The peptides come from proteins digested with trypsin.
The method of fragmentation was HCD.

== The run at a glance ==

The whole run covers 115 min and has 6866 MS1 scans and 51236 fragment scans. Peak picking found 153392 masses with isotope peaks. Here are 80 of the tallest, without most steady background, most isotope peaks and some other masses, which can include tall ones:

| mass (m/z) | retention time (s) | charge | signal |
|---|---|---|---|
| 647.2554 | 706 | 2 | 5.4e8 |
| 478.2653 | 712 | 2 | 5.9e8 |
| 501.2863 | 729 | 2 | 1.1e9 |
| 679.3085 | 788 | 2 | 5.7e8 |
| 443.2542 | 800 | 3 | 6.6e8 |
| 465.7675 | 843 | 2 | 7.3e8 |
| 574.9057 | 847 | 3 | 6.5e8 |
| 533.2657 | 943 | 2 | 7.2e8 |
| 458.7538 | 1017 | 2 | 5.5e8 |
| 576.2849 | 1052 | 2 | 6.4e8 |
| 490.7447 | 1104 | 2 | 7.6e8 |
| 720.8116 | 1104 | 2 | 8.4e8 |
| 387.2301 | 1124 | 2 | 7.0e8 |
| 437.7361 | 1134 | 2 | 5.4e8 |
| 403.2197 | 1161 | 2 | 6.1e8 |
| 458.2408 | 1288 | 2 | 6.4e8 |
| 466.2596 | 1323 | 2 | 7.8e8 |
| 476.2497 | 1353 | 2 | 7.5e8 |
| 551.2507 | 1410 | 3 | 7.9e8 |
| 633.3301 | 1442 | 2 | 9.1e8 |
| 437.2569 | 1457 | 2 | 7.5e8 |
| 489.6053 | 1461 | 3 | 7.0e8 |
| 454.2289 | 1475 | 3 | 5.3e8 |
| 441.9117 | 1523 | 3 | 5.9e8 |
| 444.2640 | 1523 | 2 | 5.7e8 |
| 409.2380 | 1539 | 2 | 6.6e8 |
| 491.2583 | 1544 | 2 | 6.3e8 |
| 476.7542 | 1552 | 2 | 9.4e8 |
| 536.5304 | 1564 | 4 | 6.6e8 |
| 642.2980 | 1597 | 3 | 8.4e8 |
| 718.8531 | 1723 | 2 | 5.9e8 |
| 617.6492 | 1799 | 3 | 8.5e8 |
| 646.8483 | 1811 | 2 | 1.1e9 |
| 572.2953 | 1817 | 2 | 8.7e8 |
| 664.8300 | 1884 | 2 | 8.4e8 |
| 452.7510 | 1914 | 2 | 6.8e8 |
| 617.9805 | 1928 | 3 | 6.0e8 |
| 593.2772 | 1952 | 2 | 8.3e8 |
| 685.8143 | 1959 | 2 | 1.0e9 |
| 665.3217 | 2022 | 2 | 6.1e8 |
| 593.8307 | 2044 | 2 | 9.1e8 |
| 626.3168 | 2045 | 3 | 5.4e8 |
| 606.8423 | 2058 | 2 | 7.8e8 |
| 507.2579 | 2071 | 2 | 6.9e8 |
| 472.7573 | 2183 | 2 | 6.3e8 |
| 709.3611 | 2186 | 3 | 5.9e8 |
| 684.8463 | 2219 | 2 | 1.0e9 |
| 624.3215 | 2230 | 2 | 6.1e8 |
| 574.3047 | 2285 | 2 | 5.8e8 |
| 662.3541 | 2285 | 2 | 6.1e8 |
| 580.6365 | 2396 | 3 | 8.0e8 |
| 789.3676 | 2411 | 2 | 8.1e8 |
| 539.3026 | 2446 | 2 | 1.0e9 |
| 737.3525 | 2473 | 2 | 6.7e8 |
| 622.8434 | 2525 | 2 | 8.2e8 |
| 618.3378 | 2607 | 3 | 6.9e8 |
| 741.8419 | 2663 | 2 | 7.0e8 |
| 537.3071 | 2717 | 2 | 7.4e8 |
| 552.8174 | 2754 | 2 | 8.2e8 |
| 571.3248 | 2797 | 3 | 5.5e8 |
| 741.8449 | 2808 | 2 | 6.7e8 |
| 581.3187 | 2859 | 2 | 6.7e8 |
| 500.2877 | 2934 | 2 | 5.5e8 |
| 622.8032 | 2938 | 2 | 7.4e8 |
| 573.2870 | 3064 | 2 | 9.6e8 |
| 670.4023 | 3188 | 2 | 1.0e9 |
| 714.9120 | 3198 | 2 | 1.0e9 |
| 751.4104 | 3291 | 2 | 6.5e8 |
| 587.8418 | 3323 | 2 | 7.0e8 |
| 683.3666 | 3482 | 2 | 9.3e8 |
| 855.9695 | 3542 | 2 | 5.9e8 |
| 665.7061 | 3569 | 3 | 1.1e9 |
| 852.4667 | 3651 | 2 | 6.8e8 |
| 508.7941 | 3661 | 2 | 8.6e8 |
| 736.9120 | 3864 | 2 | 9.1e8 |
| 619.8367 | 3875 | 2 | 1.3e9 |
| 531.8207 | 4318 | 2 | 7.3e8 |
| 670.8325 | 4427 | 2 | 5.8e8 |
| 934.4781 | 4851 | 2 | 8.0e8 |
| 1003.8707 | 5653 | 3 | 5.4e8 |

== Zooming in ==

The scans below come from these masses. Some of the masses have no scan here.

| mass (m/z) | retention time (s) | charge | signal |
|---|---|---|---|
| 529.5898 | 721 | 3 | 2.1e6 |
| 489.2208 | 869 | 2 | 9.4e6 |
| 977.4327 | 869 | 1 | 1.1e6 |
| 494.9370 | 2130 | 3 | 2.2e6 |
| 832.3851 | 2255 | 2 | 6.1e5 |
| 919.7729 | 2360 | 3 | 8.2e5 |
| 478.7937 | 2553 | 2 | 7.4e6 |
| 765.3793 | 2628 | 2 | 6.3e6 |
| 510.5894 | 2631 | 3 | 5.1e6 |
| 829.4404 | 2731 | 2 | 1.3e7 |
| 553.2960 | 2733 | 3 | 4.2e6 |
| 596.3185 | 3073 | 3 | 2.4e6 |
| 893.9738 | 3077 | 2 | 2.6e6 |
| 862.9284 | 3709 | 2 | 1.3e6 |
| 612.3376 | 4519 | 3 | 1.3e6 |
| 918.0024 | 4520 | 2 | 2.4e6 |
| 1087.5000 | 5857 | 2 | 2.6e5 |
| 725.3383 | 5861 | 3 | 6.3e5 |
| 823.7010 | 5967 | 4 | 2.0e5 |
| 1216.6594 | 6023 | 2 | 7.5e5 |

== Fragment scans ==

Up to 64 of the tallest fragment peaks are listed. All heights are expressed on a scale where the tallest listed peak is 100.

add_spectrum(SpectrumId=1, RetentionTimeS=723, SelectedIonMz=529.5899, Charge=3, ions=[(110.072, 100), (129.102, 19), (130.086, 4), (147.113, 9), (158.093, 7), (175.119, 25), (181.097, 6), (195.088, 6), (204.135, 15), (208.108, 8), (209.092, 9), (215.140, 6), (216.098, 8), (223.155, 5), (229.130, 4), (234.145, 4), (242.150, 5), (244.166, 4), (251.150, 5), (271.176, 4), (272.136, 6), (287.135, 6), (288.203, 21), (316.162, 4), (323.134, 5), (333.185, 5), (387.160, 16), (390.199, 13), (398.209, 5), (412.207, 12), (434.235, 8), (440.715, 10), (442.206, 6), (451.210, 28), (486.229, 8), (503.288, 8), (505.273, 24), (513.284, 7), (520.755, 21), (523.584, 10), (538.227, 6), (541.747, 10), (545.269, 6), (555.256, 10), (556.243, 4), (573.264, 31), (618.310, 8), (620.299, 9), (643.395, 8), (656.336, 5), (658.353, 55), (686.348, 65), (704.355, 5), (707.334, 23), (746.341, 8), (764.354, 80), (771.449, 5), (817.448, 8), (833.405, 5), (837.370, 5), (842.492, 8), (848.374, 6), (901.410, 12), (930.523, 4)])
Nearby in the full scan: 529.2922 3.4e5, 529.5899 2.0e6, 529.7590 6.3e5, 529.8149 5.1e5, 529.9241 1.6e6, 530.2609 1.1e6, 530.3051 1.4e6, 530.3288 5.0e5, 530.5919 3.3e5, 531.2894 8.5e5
Matches:
- RDDVSLHGSDATSAR: 0.99
Assigned peaks:
ion	m/z
imm H	110.072
y_1-NH3	158.093
y_1	175.119
internal HG	195.088
internal LH-CO	223.155
y_2-NH3	229.130
internal LH	251.150
b_2	272.136
b_5++	287.135
y_3-NH3	316.162
y_3	333.185
b_3	387.160
b_7++	412.207
y_4	434.235
b_8++	440.715
y_9-H2O++	442.206
y_9++	451.210
b_4	486.229
y_5	505.273
prec-H2O+++	523.584
b_10++	541.747
a_5	545.269
b_5-H2O	555.256
b_5	573.264
y_6	620.299
a_6	658.353
b_6	686.348
y_7	707.334
y_8-H2O	746.341
y_8	764.354
y_9	901.410

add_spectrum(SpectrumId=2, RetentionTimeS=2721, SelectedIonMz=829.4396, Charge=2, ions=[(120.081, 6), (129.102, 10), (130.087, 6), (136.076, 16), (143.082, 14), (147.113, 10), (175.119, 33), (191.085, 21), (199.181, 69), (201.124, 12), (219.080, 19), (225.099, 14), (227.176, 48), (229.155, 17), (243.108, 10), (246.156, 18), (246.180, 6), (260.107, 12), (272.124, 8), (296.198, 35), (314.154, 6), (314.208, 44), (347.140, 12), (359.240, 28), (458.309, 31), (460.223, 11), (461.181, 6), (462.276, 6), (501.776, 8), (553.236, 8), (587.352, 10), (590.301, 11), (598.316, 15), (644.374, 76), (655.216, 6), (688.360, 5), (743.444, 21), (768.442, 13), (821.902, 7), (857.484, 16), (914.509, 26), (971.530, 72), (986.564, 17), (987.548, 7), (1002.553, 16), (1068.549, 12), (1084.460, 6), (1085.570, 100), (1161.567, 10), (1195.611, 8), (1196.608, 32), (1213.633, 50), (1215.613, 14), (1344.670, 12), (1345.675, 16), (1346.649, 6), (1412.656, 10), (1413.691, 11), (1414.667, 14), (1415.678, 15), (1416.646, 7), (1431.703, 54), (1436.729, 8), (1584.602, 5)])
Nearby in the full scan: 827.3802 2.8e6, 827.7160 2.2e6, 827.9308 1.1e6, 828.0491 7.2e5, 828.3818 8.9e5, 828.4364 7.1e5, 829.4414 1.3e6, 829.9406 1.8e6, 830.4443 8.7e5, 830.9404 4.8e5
Matches:
- IISMQNGGNVGEVLAR: 0.99
Assigned peaks:
ion	m/z
y_1	175.119
internal SM-CO	191.085
a_2	199.181
internal IS	201.124
internal SM	219.080
b_2	227.176
internal QN	243.108
y_2	246.156
internal MQ	260.107
b_3-H2O	296.198
b_3	314.208
internal SMQ	347.140
y_3	359.240
y_4	458.309
internal ISMQ	460.223
internal SMQN	461.181
y_5	587.352
y_12-H2O++	598.316
y_6	644.374
y_7	743.444
y_8	857.484
y_9	914.509
y_10	971.530
y_11-NH3	1068.549
y_11	1085.570
y_12-H2O	1195.611
y_12-NH3	1196.608
y_12	1213.633
y_13	1344.670
y_13 13C	1345.675
y_14-H2O	1413.691
y_14-NH3	1414.667
y_14-NH3 13C	1415.678
y_14	1431.703

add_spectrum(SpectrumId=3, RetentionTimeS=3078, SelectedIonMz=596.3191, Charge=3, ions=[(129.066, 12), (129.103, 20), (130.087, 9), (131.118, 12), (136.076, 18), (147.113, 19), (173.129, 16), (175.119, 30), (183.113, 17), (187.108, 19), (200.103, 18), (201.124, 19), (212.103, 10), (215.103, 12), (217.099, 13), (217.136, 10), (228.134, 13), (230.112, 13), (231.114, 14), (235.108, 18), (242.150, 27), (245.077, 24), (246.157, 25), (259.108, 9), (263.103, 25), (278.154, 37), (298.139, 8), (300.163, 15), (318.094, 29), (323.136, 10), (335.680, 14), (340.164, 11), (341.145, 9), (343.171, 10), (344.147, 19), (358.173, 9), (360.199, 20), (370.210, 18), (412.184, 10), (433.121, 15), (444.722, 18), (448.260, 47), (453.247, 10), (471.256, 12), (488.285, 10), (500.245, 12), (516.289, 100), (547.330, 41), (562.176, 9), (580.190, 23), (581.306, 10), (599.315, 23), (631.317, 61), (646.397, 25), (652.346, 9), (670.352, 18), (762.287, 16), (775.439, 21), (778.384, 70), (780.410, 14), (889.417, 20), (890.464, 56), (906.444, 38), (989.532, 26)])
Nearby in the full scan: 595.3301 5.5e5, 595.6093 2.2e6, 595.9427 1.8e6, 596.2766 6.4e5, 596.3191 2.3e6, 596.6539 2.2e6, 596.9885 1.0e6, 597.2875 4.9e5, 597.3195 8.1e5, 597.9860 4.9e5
Matches:
- LQQTQAQVDEVVGIMK: 0.99
Assigned peaks:
ion	m/z
y_1-H2O	129.103
y_1-NH3	130.087
y_1	147.113
b_2	242.150
y_2	278.154
internal QQT-H2O	340.164
internal VDE	344.147
internal QQT	358.173
b_3	370.210
y_4	448.260
b_4-H2O	453.247
b_4	471.256
y_5	547.330
b_5-H2O	581.306
b_5	599.315
y_6	646.397
b_6-H2O	652.346
b_6	670.352
y_7	775.439
y_8	890.464
y_9	989.532
Apparently also in the isolation window: FDSDDVTVQFDGVNAR [z=3] - y_1 175.119, y_2 246.157, b_2 263.103, y_3 360.199, y_5 516.289, b_5 580.190, y_6 631.317, y_7 778.384, y_8 906.444

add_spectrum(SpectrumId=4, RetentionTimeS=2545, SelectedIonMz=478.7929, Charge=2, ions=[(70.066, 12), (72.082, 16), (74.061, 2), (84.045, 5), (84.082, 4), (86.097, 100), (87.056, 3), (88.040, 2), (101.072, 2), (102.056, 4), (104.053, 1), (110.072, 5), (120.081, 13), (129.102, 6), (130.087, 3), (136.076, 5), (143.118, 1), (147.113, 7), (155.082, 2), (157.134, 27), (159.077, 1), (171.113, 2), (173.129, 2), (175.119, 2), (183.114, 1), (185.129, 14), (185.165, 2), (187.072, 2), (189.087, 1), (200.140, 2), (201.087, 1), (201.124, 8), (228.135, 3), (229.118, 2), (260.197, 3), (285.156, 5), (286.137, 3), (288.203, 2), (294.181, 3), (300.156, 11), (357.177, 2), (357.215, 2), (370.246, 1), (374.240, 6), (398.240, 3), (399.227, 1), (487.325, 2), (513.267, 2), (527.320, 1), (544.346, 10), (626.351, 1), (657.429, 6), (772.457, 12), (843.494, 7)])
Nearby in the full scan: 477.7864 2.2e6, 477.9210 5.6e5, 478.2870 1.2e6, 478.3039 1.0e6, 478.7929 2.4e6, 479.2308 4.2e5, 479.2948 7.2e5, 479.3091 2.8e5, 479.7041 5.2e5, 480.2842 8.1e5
Matches:
- LADIGLNLK: 0.99
Assigned peaks:
ion	m/z
imm K-NH3	84.082
imm L/I	86.097
imm N	87.056
imm D	88.040
y_1-H2O	129.102
y_1-NH3	130.087
internal IG-CO	143.118
y_1	147.113
a_2	157.134
internal AD-CO	159.077
internal IG	171.113
b_2	185.129
internal AD	187.072
internal LN-CO	200.140
internal DI-CO	201.124
internal LN	228.135
internal DI	229.118
y_2	260.197
internal GLN	285.156
b_3	300.156
internal ADIG	357.177
y_3-NH3	357.215
y_3	374.240
internal IGLN	398.240
internal DIGL	399.227
y_4	487.325
y_5-NH3	527.320
y_5	544.346
y_6	657.429
y_7	772.457
y_8	843.494

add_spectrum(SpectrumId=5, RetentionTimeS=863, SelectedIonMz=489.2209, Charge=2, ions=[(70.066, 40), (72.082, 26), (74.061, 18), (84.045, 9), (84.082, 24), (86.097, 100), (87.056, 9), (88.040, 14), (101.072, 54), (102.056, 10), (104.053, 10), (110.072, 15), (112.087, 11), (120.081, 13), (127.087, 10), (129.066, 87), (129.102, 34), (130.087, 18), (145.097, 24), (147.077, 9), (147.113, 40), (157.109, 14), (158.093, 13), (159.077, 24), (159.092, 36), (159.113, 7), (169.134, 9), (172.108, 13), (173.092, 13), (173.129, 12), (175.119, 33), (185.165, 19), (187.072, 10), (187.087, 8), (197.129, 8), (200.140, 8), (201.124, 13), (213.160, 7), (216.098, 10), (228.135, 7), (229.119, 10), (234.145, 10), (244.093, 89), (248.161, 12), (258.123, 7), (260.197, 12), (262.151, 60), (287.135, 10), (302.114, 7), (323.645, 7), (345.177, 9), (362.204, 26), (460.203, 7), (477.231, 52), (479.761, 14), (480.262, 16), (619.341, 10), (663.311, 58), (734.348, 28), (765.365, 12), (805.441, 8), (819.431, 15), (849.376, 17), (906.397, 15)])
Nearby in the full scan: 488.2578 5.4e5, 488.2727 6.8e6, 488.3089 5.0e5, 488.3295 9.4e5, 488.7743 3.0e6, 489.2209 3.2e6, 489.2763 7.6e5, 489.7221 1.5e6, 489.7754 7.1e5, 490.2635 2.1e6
Matches:
- AGDAWDNTK: 0.99
Assigned peaks:
ion	m/z
imm T	74.061
imm K-NH3	84.082
imm N	87.056
imm D	88.040
a_2	101.072
b_2	129.066
y_1-H2O	129.102
y_1-NH3	130.087
y_1	147.113
internal DA-CO	159.077
imm W	159.092
internal DA	187.072
a_3	216.098
b_3	244.093
y_2	248.161
internal AW	258.123
internal WD	302.114
y_5-NH3++	323.645
y_3-NH3	345.177
y_3	362.204
y_4-NH3	460.203
y_4	477.231
y_5	663.311
y_6	734.348
y_7	849.376
y_8	906.397

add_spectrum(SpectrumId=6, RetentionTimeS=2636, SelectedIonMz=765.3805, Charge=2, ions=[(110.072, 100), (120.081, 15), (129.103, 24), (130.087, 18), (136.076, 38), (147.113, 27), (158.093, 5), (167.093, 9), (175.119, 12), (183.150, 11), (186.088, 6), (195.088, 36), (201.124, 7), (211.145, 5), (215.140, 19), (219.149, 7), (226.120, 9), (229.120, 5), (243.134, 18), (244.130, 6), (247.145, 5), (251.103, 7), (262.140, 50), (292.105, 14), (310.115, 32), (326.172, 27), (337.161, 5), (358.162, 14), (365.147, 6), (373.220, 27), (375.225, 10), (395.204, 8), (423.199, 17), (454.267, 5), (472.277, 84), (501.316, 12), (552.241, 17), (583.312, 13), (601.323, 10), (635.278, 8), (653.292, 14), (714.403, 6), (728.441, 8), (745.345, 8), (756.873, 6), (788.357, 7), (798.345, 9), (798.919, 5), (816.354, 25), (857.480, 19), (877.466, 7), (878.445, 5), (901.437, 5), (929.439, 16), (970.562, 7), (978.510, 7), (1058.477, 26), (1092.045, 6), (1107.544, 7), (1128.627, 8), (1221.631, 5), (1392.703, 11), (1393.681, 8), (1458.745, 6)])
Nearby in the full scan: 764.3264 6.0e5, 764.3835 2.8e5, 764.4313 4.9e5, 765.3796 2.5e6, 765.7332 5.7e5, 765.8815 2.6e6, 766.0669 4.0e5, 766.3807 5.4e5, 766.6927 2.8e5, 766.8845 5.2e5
Matches:
- HGDIETYIEPLDK: 0.99
Assigned peaks:
ion	m/z
imm H	110.072
y_1-H2O	129.103
y_1-NH3	130.087
imm Y	136.076
y_1	147.113
a_2	167.093
internal PL-CO	183.150
b_2	195.088
internal DI-CO	201.124
internal PL	211.145
internal DI	229.120
y_2-H2O	244.130
y_2	262.140
b_3-H2O	292.105
b_3	310.115
internal PLD	326.172
y_3	375.225
a_4	395.204
b_4	423.199
y_4-H2O	454.267
y_4	472.277
b_5	552.241
y_5-H2O	583.312
y_5	601.323
b_6-H2O	635.278
b_6	653.292
y_6	714.403
prec-NH3++	756.873
a_7	788.357
b_7-H2O	798.345
b_7	816.354
y_7	877.466
a_8	901.437
b_8	929.439
y_8	978.510
b_9	1058.477
y_9	1107.544
y_12	1392.703
Apparently also in the isolation window: IEDLTQHAQMSAIENLKPTR [z=3] - y_1 175.119, b_2 243.134, b_3 358.162, y_3 373.220, y_4 501.316, y_6 728.441, y_7 857.480

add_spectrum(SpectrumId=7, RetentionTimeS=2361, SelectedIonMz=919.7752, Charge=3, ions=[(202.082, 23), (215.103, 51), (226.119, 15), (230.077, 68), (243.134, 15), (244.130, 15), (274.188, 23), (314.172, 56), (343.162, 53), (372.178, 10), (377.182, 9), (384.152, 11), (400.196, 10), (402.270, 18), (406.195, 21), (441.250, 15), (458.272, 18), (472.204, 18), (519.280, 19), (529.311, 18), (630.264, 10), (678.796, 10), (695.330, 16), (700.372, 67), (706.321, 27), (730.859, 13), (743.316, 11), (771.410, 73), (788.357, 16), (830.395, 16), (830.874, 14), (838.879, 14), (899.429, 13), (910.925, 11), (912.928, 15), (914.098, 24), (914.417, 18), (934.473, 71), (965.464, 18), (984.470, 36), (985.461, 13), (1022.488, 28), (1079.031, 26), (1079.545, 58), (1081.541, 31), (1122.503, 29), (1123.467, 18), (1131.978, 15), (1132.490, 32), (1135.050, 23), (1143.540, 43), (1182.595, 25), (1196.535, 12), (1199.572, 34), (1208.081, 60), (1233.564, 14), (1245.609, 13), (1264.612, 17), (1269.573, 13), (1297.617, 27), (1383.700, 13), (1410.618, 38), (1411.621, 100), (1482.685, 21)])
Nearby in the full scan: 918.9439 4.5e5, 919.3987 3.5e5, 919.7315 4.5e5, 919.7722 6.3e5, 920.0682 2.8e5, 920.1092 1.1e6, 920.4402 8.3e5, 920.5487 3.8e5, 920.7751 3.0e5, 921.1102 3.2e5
Matches:
- NDLEELNRPGHNADTFYAGNAPVSR: 0.99
Assigned peaks:
ion	m/z
a_2	202.082
b_2	230.077
internal LE	243.134
b_3	343.162
internal LEE	372.178
y_4-NH3	441.250
y_4	458.272
b_4	472.204
y_5	529.311
b_12++	695.330
y_7	700.372
b_13++	730.859
y_8	771.410
b_14++	788.357
y_16-NH3++	830.395
b_15++	838.879
prec-NH3+++	914.098
y_9	934.473
y_18++	965.464
b_8	984.470
y_19++	1022.488
y_20++	1079.031
b_9	1081.541
y_21-NH3++	1135.050
y_21++	1143.540
y_11	1182.595
y_22-NH3++	1199.572
y_22++	1208.081
y_23++	1264.612
y_12	1297.617
y_14	1482.685

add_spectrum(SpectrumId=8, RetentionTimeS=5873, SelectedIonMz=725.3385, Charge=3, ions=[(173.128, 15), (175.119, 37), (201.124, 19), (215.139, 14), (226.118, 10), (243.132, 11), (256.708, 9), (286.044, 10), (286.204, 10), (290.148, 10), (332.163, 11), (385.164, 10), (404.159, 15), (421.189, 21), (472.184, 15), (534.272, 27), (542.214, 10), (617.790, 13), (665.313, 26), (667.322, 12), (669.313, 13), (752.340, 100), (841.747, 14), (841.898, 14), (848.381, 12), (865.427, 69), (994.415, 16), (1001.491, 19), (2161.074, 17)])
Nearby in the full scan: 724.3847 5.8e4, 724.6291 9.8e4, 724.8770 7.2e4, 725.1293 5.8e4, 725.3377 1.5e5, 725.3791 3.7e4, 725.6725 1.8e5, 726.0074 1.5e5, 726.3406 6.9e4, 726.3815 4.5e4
Matches:
- ELC[Carbamidomethyl]SATANFDSIISMLMDR: 0.99
Assigned peaks:
ion	m/z
internal SI-CO	173.128
y_1	175.119
internal SI	201.124
a_2	215.139
b_2	243.132
y_2	290.148
internal ISM	332.163
y_3-NH3	404.159
y_3	421.189
b_4-H2O	472.184
y_4	534.272
y_5	665.313
y_6	752.340
y_7	865.427
b_9	994.415

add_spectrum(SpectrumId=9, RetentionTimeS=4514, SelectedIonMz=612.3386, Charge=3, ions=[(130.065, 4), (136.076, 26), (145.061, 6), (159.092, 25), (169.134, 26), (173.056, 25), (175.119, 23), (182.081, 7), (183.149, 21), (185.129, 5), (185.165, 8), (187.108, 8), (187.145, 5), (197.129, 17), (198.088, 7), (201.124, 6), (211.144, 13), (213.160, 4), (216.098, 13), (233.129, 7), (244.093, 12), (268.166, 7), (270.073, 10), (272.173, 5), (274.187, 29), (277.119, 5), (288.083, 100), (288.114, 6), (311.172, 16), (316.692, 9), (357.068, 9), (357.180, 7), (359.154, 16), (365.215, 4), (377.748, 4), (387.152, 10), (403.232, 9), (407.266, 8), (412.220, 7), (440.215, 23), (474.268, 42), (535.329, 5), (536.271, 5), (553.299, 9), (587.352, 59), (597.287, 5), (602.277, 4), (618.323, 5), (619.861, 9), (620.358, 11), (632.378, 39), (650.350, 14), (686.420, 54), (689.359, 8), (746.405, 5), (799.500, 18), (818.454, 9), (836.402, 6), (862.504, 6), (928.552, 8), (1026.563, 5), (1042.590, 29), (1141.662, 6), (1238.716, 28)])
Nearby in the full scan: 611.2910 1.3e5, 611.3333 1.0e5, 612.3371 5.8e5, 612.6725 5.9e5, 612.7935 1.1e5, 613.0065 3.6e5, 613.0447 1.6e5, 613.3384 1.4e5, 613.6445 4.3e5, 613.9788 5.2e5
Matches:
- DGDVPLPVNELVLAEVR: 0.99
Assigned peaks:
ion	m/z
a_2	145.061
internal VP-CO	169.134
b_2	173.056
y_1	175.119
internal PL-CO	183.149
internal LA	185.129
internal LV-CO	185.165
internal VP	197.129
internal PL	211.144
internal LV	213.160
internal NE-CO	216.098
internal NE	244.093
b_3-H2O	270.073
y_2	274.187
b_3	288.083
internal PVN	311.172
internal NEL	357.180
a_4	359.154
b_4	387.152
y_3	403.232
internal VPLP	407.266
internal PVNE	440.215
y_4	474.268
internal PVNEL	553.299
y_5	587.352
b_6	597.287
y_11++	619.861
y_11++ 13C	620.358
internal PLPVNE	650.350
y_6	686.420
y_7	799.500
y_8	928.552
y_9	1042.590
y_10	1141.662
y_11	1238.716

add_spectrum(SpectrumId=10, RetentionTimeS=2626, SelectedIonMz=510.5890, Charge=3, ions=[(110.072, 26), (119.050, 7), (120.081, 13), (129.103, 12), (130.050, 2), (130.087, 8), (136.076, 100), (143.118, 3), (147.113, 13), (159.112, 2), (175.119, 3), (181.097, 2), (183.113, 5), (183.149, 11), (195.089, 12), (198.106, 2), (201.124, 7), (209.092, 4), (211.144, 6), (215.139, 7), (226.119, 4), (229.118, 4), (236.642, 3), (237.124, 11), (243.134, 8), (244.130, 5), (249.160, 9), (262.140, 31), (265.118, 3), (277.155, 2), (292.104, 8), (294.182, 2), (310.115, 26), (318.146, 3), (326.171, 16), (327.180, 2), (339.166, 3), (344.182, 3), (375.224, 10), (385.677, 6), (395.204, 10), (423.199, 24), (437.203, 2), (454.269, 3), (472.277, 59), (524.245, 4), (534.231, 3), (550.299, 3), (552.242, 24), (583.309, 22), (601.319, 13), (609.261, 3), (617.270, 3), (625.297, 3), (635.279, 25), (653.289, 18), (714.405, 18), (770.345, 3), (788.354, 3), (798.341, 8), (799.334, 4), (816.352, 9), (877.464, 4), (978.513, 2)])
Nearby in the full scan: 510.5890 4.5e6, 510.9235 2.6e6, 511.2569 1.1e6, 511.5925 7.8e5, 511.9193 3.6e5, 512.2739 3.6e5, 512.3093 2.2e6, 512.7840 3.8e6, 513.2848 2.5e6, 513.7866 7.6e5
Same neutral mass as scan 6, in a different charge state and at about the same time. The peaks in common include that scan's y_1, y_2, y_3, y_4, y_5, y_6, y_7 and y_8.
Matches:
- HGDIETYIEPLDK: 0.99
Assigned peaks:
ion	m/z
imm H	110.072
y_1-H2O	129.103
y_1-NH3	130.087
imm Y	136.076
y_1	147.113
internal PL-CO	183.149
b_2	195.089
internal DI-CO	201.124
internal PL	211.144
internal IE-CO	215.139
internal DI	229.118
y_4++	236.642
internal TY-CO	237.124
internal IE	243.134
y_2-H2O	244.130
internal YI-CO	249.160
y_2	262.140
internal TY	265.118
internal YI	277.155
b_3-H2O	292.104
b_3	310.115
b_6-H2O++	318.146
internal PLD	326.171
internal IET	344.182
y_3	375.224
a_4	395.204
b_4	423.199
y_4-H2O	454.269
y_4	472.277
a_5	524.245
b_5-H2O	534.231
b_5	552.242
y_5-H2O	583.309
y_5	601.319
a_6	625.297
b_6-H2O	635.279
b_6	653.289
y_6	714.405
a_7	788.354
b_7-H2O	798.341
b_7	816.352
y_7	877.464
y_8	978.513

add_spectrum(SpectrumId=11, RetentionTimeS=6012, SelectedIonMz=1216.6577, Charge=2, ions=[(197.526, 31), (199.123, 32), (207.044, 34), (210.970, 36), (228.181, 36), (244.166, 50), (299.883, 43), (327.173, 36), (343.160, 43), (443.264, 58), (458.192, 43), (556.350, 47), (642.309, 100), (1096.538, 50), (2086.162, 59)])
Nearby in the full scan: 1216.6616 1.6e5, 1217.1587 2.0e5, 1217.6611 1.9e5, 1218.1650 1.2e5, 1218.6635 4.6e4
Matches:
- NDIDALIEQLQQPLDAVLAQPK: 0.90
Assigned peaks:
ion	m/z
y_2	244.166
b_3	343.160
y_4	443.264
b_4	458.192
y_5	556.350
b_6	642.309

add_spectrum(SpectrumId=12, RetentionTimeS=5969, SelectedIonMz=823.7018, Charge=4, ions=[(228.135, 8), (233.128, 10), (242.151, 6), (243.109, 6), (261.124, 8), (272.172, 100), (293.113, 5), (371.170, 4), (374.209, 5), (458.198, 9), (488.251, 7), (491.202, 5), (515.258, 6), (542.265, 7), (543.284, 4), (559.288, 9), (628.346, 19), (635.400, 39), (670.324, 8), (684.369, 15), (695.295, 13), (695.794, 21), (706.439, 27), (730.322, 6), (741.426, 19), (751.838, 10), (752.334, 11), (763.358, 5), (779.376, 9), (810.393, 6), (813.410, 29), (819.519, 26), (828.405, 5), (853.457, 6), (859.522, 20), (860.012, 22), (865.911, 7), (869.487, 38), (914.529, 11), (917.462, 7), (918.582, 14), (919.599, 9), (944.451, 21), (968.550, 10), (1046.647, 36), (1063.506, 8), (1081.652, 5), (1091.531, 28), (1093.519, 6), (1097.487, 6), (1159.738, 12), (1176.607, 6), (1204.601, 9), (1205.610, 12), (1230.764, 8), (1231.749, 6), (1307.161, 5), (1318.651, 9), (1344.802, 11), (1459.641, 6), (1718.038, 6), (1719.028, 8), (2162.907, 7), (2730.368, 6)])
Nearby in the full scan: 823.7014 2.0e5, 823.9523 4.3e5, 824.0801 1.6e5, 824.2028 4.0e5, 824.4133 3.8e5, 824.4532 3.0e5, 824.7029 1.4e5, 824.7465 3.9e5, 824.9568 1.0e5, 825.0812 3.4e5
Matches:
- GRDEIIEMFLNQQPYLNAIQVLAPHLLR: 0.99
Assigned peaks:
ion	m/z
internal NQQ	371.170
internal PYL	374.209
b_4	458.198
internal PYLN	488.251
internal PYLNA	559.288
y_5	635.400
b_6	684.369
y_6	706.439
b_13-NH3++	779.376
b_7	813.410
y_7	819.519
y_15++	859.522
y_8	918.582
b_8	944.451
y_9	1046.647
b_9	1091.531
y_10	1159.738
a_10	1176.607
b_10	1204.601
b_10 13C	1205.610
y_11	1230.764
b_11	1318.651
y_12	1344.802
y_15	1718.038
y_15 13C	1719.028

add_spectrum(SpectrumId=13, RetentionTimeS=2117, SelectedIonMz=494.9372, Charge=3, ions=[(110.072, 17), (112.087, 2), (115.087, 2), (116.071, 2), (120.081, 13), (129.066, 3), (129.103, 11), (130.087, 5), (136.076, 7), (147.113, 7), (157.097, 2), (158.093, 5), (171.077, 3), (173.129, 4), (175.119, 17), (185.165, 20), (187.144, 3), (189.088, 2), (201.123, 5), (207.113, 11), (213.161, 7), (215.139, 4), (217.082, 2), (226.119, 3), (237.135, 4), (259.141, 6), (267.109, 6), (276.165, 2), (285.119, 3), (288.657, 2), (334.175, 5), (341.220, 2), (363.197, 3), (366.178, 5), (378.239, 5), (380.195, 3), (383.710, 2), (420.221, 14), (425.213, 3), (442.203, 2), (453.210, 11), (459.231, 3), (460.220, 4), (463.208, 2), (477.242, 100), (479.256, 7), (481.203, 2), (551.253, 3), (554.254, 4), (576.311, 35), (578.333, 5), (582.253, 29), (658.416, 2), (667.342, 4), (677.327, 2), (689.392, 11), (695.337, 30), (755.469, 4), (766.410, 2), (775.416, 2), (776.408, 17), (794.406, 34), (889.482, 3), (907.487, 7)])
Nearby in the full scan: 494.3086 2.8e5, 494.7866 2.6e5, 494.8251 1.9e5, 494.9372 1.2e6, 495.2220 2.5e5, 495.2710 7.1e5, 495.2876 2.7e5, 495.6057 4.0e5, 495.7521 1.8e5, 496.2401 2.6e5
Matches:
- TDVHEIVLVGGSTR: 0.99
Assigned peaks:
ion	m/z
imm H	110.072
imm R-NH3	112.087
internal VG-CO	129.103
internal VG	157.097
y_1-NH3	158.093
y_1	175.119
internal IV-CO	185.165
a_2	189.088
internal IV	213.161
b_2	217.082
internal VH	237.135
y_2-NH3	259.141
internal HE	267.109
y_2	276.165
y_6++	288.657
y_3	363.197
internal VHE	366.178
internal HEI	380.195
y_4	420.221
a_4	425.213
b_4	453.210
y_5-H2O	459.231
y_5-NH3	460.220
y_5	477.242
internal DVHE	481.203
a_5	554.254
y_6	576.311
b_5	582.253
a_6	667.342
b_6-H2O	677.327
y_7	689.392
b_6	695.337
a_7	766.410
b_7	794.406
b_8-H2O	889.482
b_8	907.487

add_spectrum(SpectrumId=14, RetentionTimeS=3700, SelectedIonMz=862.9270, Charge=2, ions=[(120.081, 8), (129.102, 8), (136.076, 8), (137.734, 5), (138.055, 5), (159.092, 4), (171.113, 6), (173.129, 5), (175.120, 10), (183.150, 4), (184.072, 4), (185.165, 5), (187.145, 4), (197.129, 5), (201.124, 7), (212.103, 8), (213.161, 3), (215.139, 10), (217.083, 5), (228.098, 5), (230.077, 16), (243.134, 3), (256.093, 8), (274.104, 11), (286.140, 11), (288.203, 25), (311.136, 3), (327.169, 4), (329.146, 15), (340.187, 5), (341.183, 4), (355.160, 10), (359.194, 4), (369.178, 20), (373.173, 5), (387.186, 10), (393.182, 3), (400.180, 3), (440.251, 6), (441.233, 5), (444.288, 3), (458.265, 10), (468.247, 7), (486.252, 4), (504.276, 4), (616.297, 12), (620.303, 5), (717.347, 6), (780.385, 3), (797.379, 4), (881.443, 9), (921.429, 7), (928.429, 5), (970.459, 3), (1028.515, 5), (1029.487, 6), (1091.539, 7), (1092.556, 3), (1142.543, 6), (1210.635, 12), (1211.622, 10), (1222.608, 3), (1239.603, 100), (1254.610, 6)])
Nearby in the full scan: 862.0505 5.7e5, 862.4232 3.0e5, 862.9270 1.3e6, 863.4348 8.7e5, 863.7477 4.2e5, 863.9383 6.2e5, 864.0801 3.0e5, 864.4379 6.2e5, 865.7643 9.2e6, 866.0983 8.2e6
Matches:
- LGDTVPNFTFETDLR: 0.99
Assigned peaks:
ion	m/z
imm F	120.081
b_2	171.113
internal TV-CO	173.129
y_1	175.120
internal VP	197.129
internal TV	201.124
internal PN	212.103
internal DT	217.083
internal GDT-H2O	256.093
internal GDT	274.104
b_3	286.140
y_2	288.203
a_4	359.194
b_4-H2O	369.178
internal GDTV	373.173
b_4	387.186
a_5	458.265
b_5-H2O	468.247
b_5	486.252
y_4	504.276
y_5-NH3	616.297
y_10++	620.303
y_6	780.385
y_14-H2O++	797.379
y_7	881.443
b_9-NH3	928.429
y_8	1028.515
b_10	1092.556
y_9	1142.543
y_10	1239.603

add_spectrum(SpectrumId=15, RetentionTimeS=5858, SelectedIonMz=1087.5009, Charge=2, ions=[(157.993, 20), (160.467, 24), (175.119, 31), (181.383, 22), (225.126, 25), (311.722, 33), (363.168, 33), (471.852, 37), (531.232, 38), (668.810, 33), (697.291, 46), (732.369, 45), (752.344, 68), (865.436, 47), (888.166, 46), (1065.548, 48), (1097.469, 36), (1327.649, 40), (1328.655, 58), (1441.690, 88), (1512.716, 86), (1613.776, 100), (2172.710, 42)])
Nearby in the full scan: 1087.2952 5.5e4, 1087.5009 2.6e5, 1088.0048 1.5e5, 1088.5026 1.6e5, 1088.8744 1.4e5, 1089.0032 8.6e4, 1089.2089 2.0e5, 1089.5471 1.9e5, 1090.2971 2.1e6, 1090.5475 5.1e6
Same neutral mass as scan 8, at another charge and at about the same time. Recurring here: that scan's y_1, y_6 and y_7.
Matches:
- ELC[Carbamidomethyl]SATANFDSIISMLMDR: 0.90
Assigned peaks:
ion	m/z
y_1	175.119
b_2-H2O	225.126
y_6	752.344
y_7	865.436
y_9	1065.548
y_11	1327.649
y_11 13C	1328.655
y_12	1441.690
y_13	1512.716
y_14	1613.776

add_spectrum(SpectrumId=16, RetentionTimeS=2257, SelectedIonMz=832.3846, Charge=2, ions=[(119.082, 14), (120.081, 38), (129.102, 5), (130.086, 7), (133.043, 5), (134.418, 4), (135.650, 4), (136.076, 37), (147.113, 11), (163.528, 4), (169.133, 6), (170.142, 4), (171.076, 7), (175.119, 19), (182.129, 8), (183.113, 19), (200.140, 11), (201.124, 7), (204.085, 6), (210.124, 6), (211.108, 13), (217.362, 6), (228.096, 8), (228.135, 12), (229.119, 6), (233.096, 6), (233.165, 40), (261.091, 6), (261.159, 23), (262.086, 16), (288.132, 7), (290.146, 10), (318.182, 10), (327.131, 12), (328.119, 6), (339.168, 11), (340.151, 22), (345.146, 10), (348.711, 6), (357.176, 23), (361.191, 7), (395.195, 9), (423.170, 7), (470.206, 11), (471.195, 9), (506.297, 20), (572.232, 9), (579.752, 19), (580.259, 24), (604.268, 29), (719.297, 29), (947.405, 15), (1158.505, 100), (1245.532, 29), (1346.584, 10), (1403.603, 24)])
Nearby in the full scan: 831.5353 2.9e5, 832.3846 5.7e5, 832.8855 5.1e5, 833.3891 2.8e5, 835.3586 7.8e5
Matches:
- IFGTSPNDIDNAEDR: 0.99
Assigned peaks:
ion	m/z
imm F	120.081
y_1	175.119
internal DI-CO	201.124
internal DI	229.119
a_2	233.165
b_2	261.159
y_2	290.146
b_3	318.182
internal PND	327.131
y_10++	579.752
y_10++ 13C	580.259
y_5	604.268
y_6	719.297
y_8	947.405
y_10	1158.505
y_11	1245.532
y_12	1346.584
y_13	1403.603

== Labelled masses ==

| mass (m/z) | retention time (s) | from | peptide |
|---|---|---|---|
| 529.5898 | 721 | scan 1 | RDDVSLHGSDATSAR |
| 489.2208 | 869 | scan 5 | AGDAWDNTK |
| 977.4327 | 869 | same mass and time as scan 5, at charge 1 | AGDAWDNTK |
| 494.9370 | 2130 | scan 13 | TDVHEIVLVGGSTR |
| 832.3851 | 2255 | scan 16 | IFGTSPNDIDNAEDR |
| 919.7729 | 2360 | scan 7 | NDLEELNRPGHNADTFYAGNAPVSR |
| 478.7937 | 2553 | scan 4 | LADIGLNLK |
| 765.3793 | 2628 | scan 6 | HGDIETYIEPLDK |
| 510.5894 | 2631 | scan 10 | HGDIETYIEPLDK |
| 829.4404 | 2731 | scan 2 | IISMQNGGNVGEVLAR |
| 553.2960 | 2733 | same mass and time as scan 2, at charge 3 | IISMQNGGNVGEVLAR |
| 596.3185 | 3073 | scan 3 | LQQTQAQVDEVVGIMK |
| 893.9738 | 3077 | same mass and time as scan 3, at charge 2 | LQQTQAQVDEVVGIMK |
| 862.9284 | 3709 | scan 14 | LGDTVPNFTFETDLR |
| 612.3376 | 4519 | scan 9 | DGDVPLPVNELVLAEVR |
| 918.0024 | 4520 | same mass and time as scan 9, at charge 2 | DGDVPLPVNELVLAEVR |
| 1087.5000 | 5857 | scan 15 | ELC[Carbamidomethyl]SATANFDSIISMLMDR |
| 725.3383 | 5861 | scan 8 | ELC[Carbamidomethyl]SATANFDSIISMLMDR |
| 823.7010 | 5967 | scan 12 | GRDEIIEMFLNQQPYLNAIQVLAPHLLR |
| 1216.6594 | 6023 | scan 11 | NDIDALIEQLQQPLDAVLAQPK |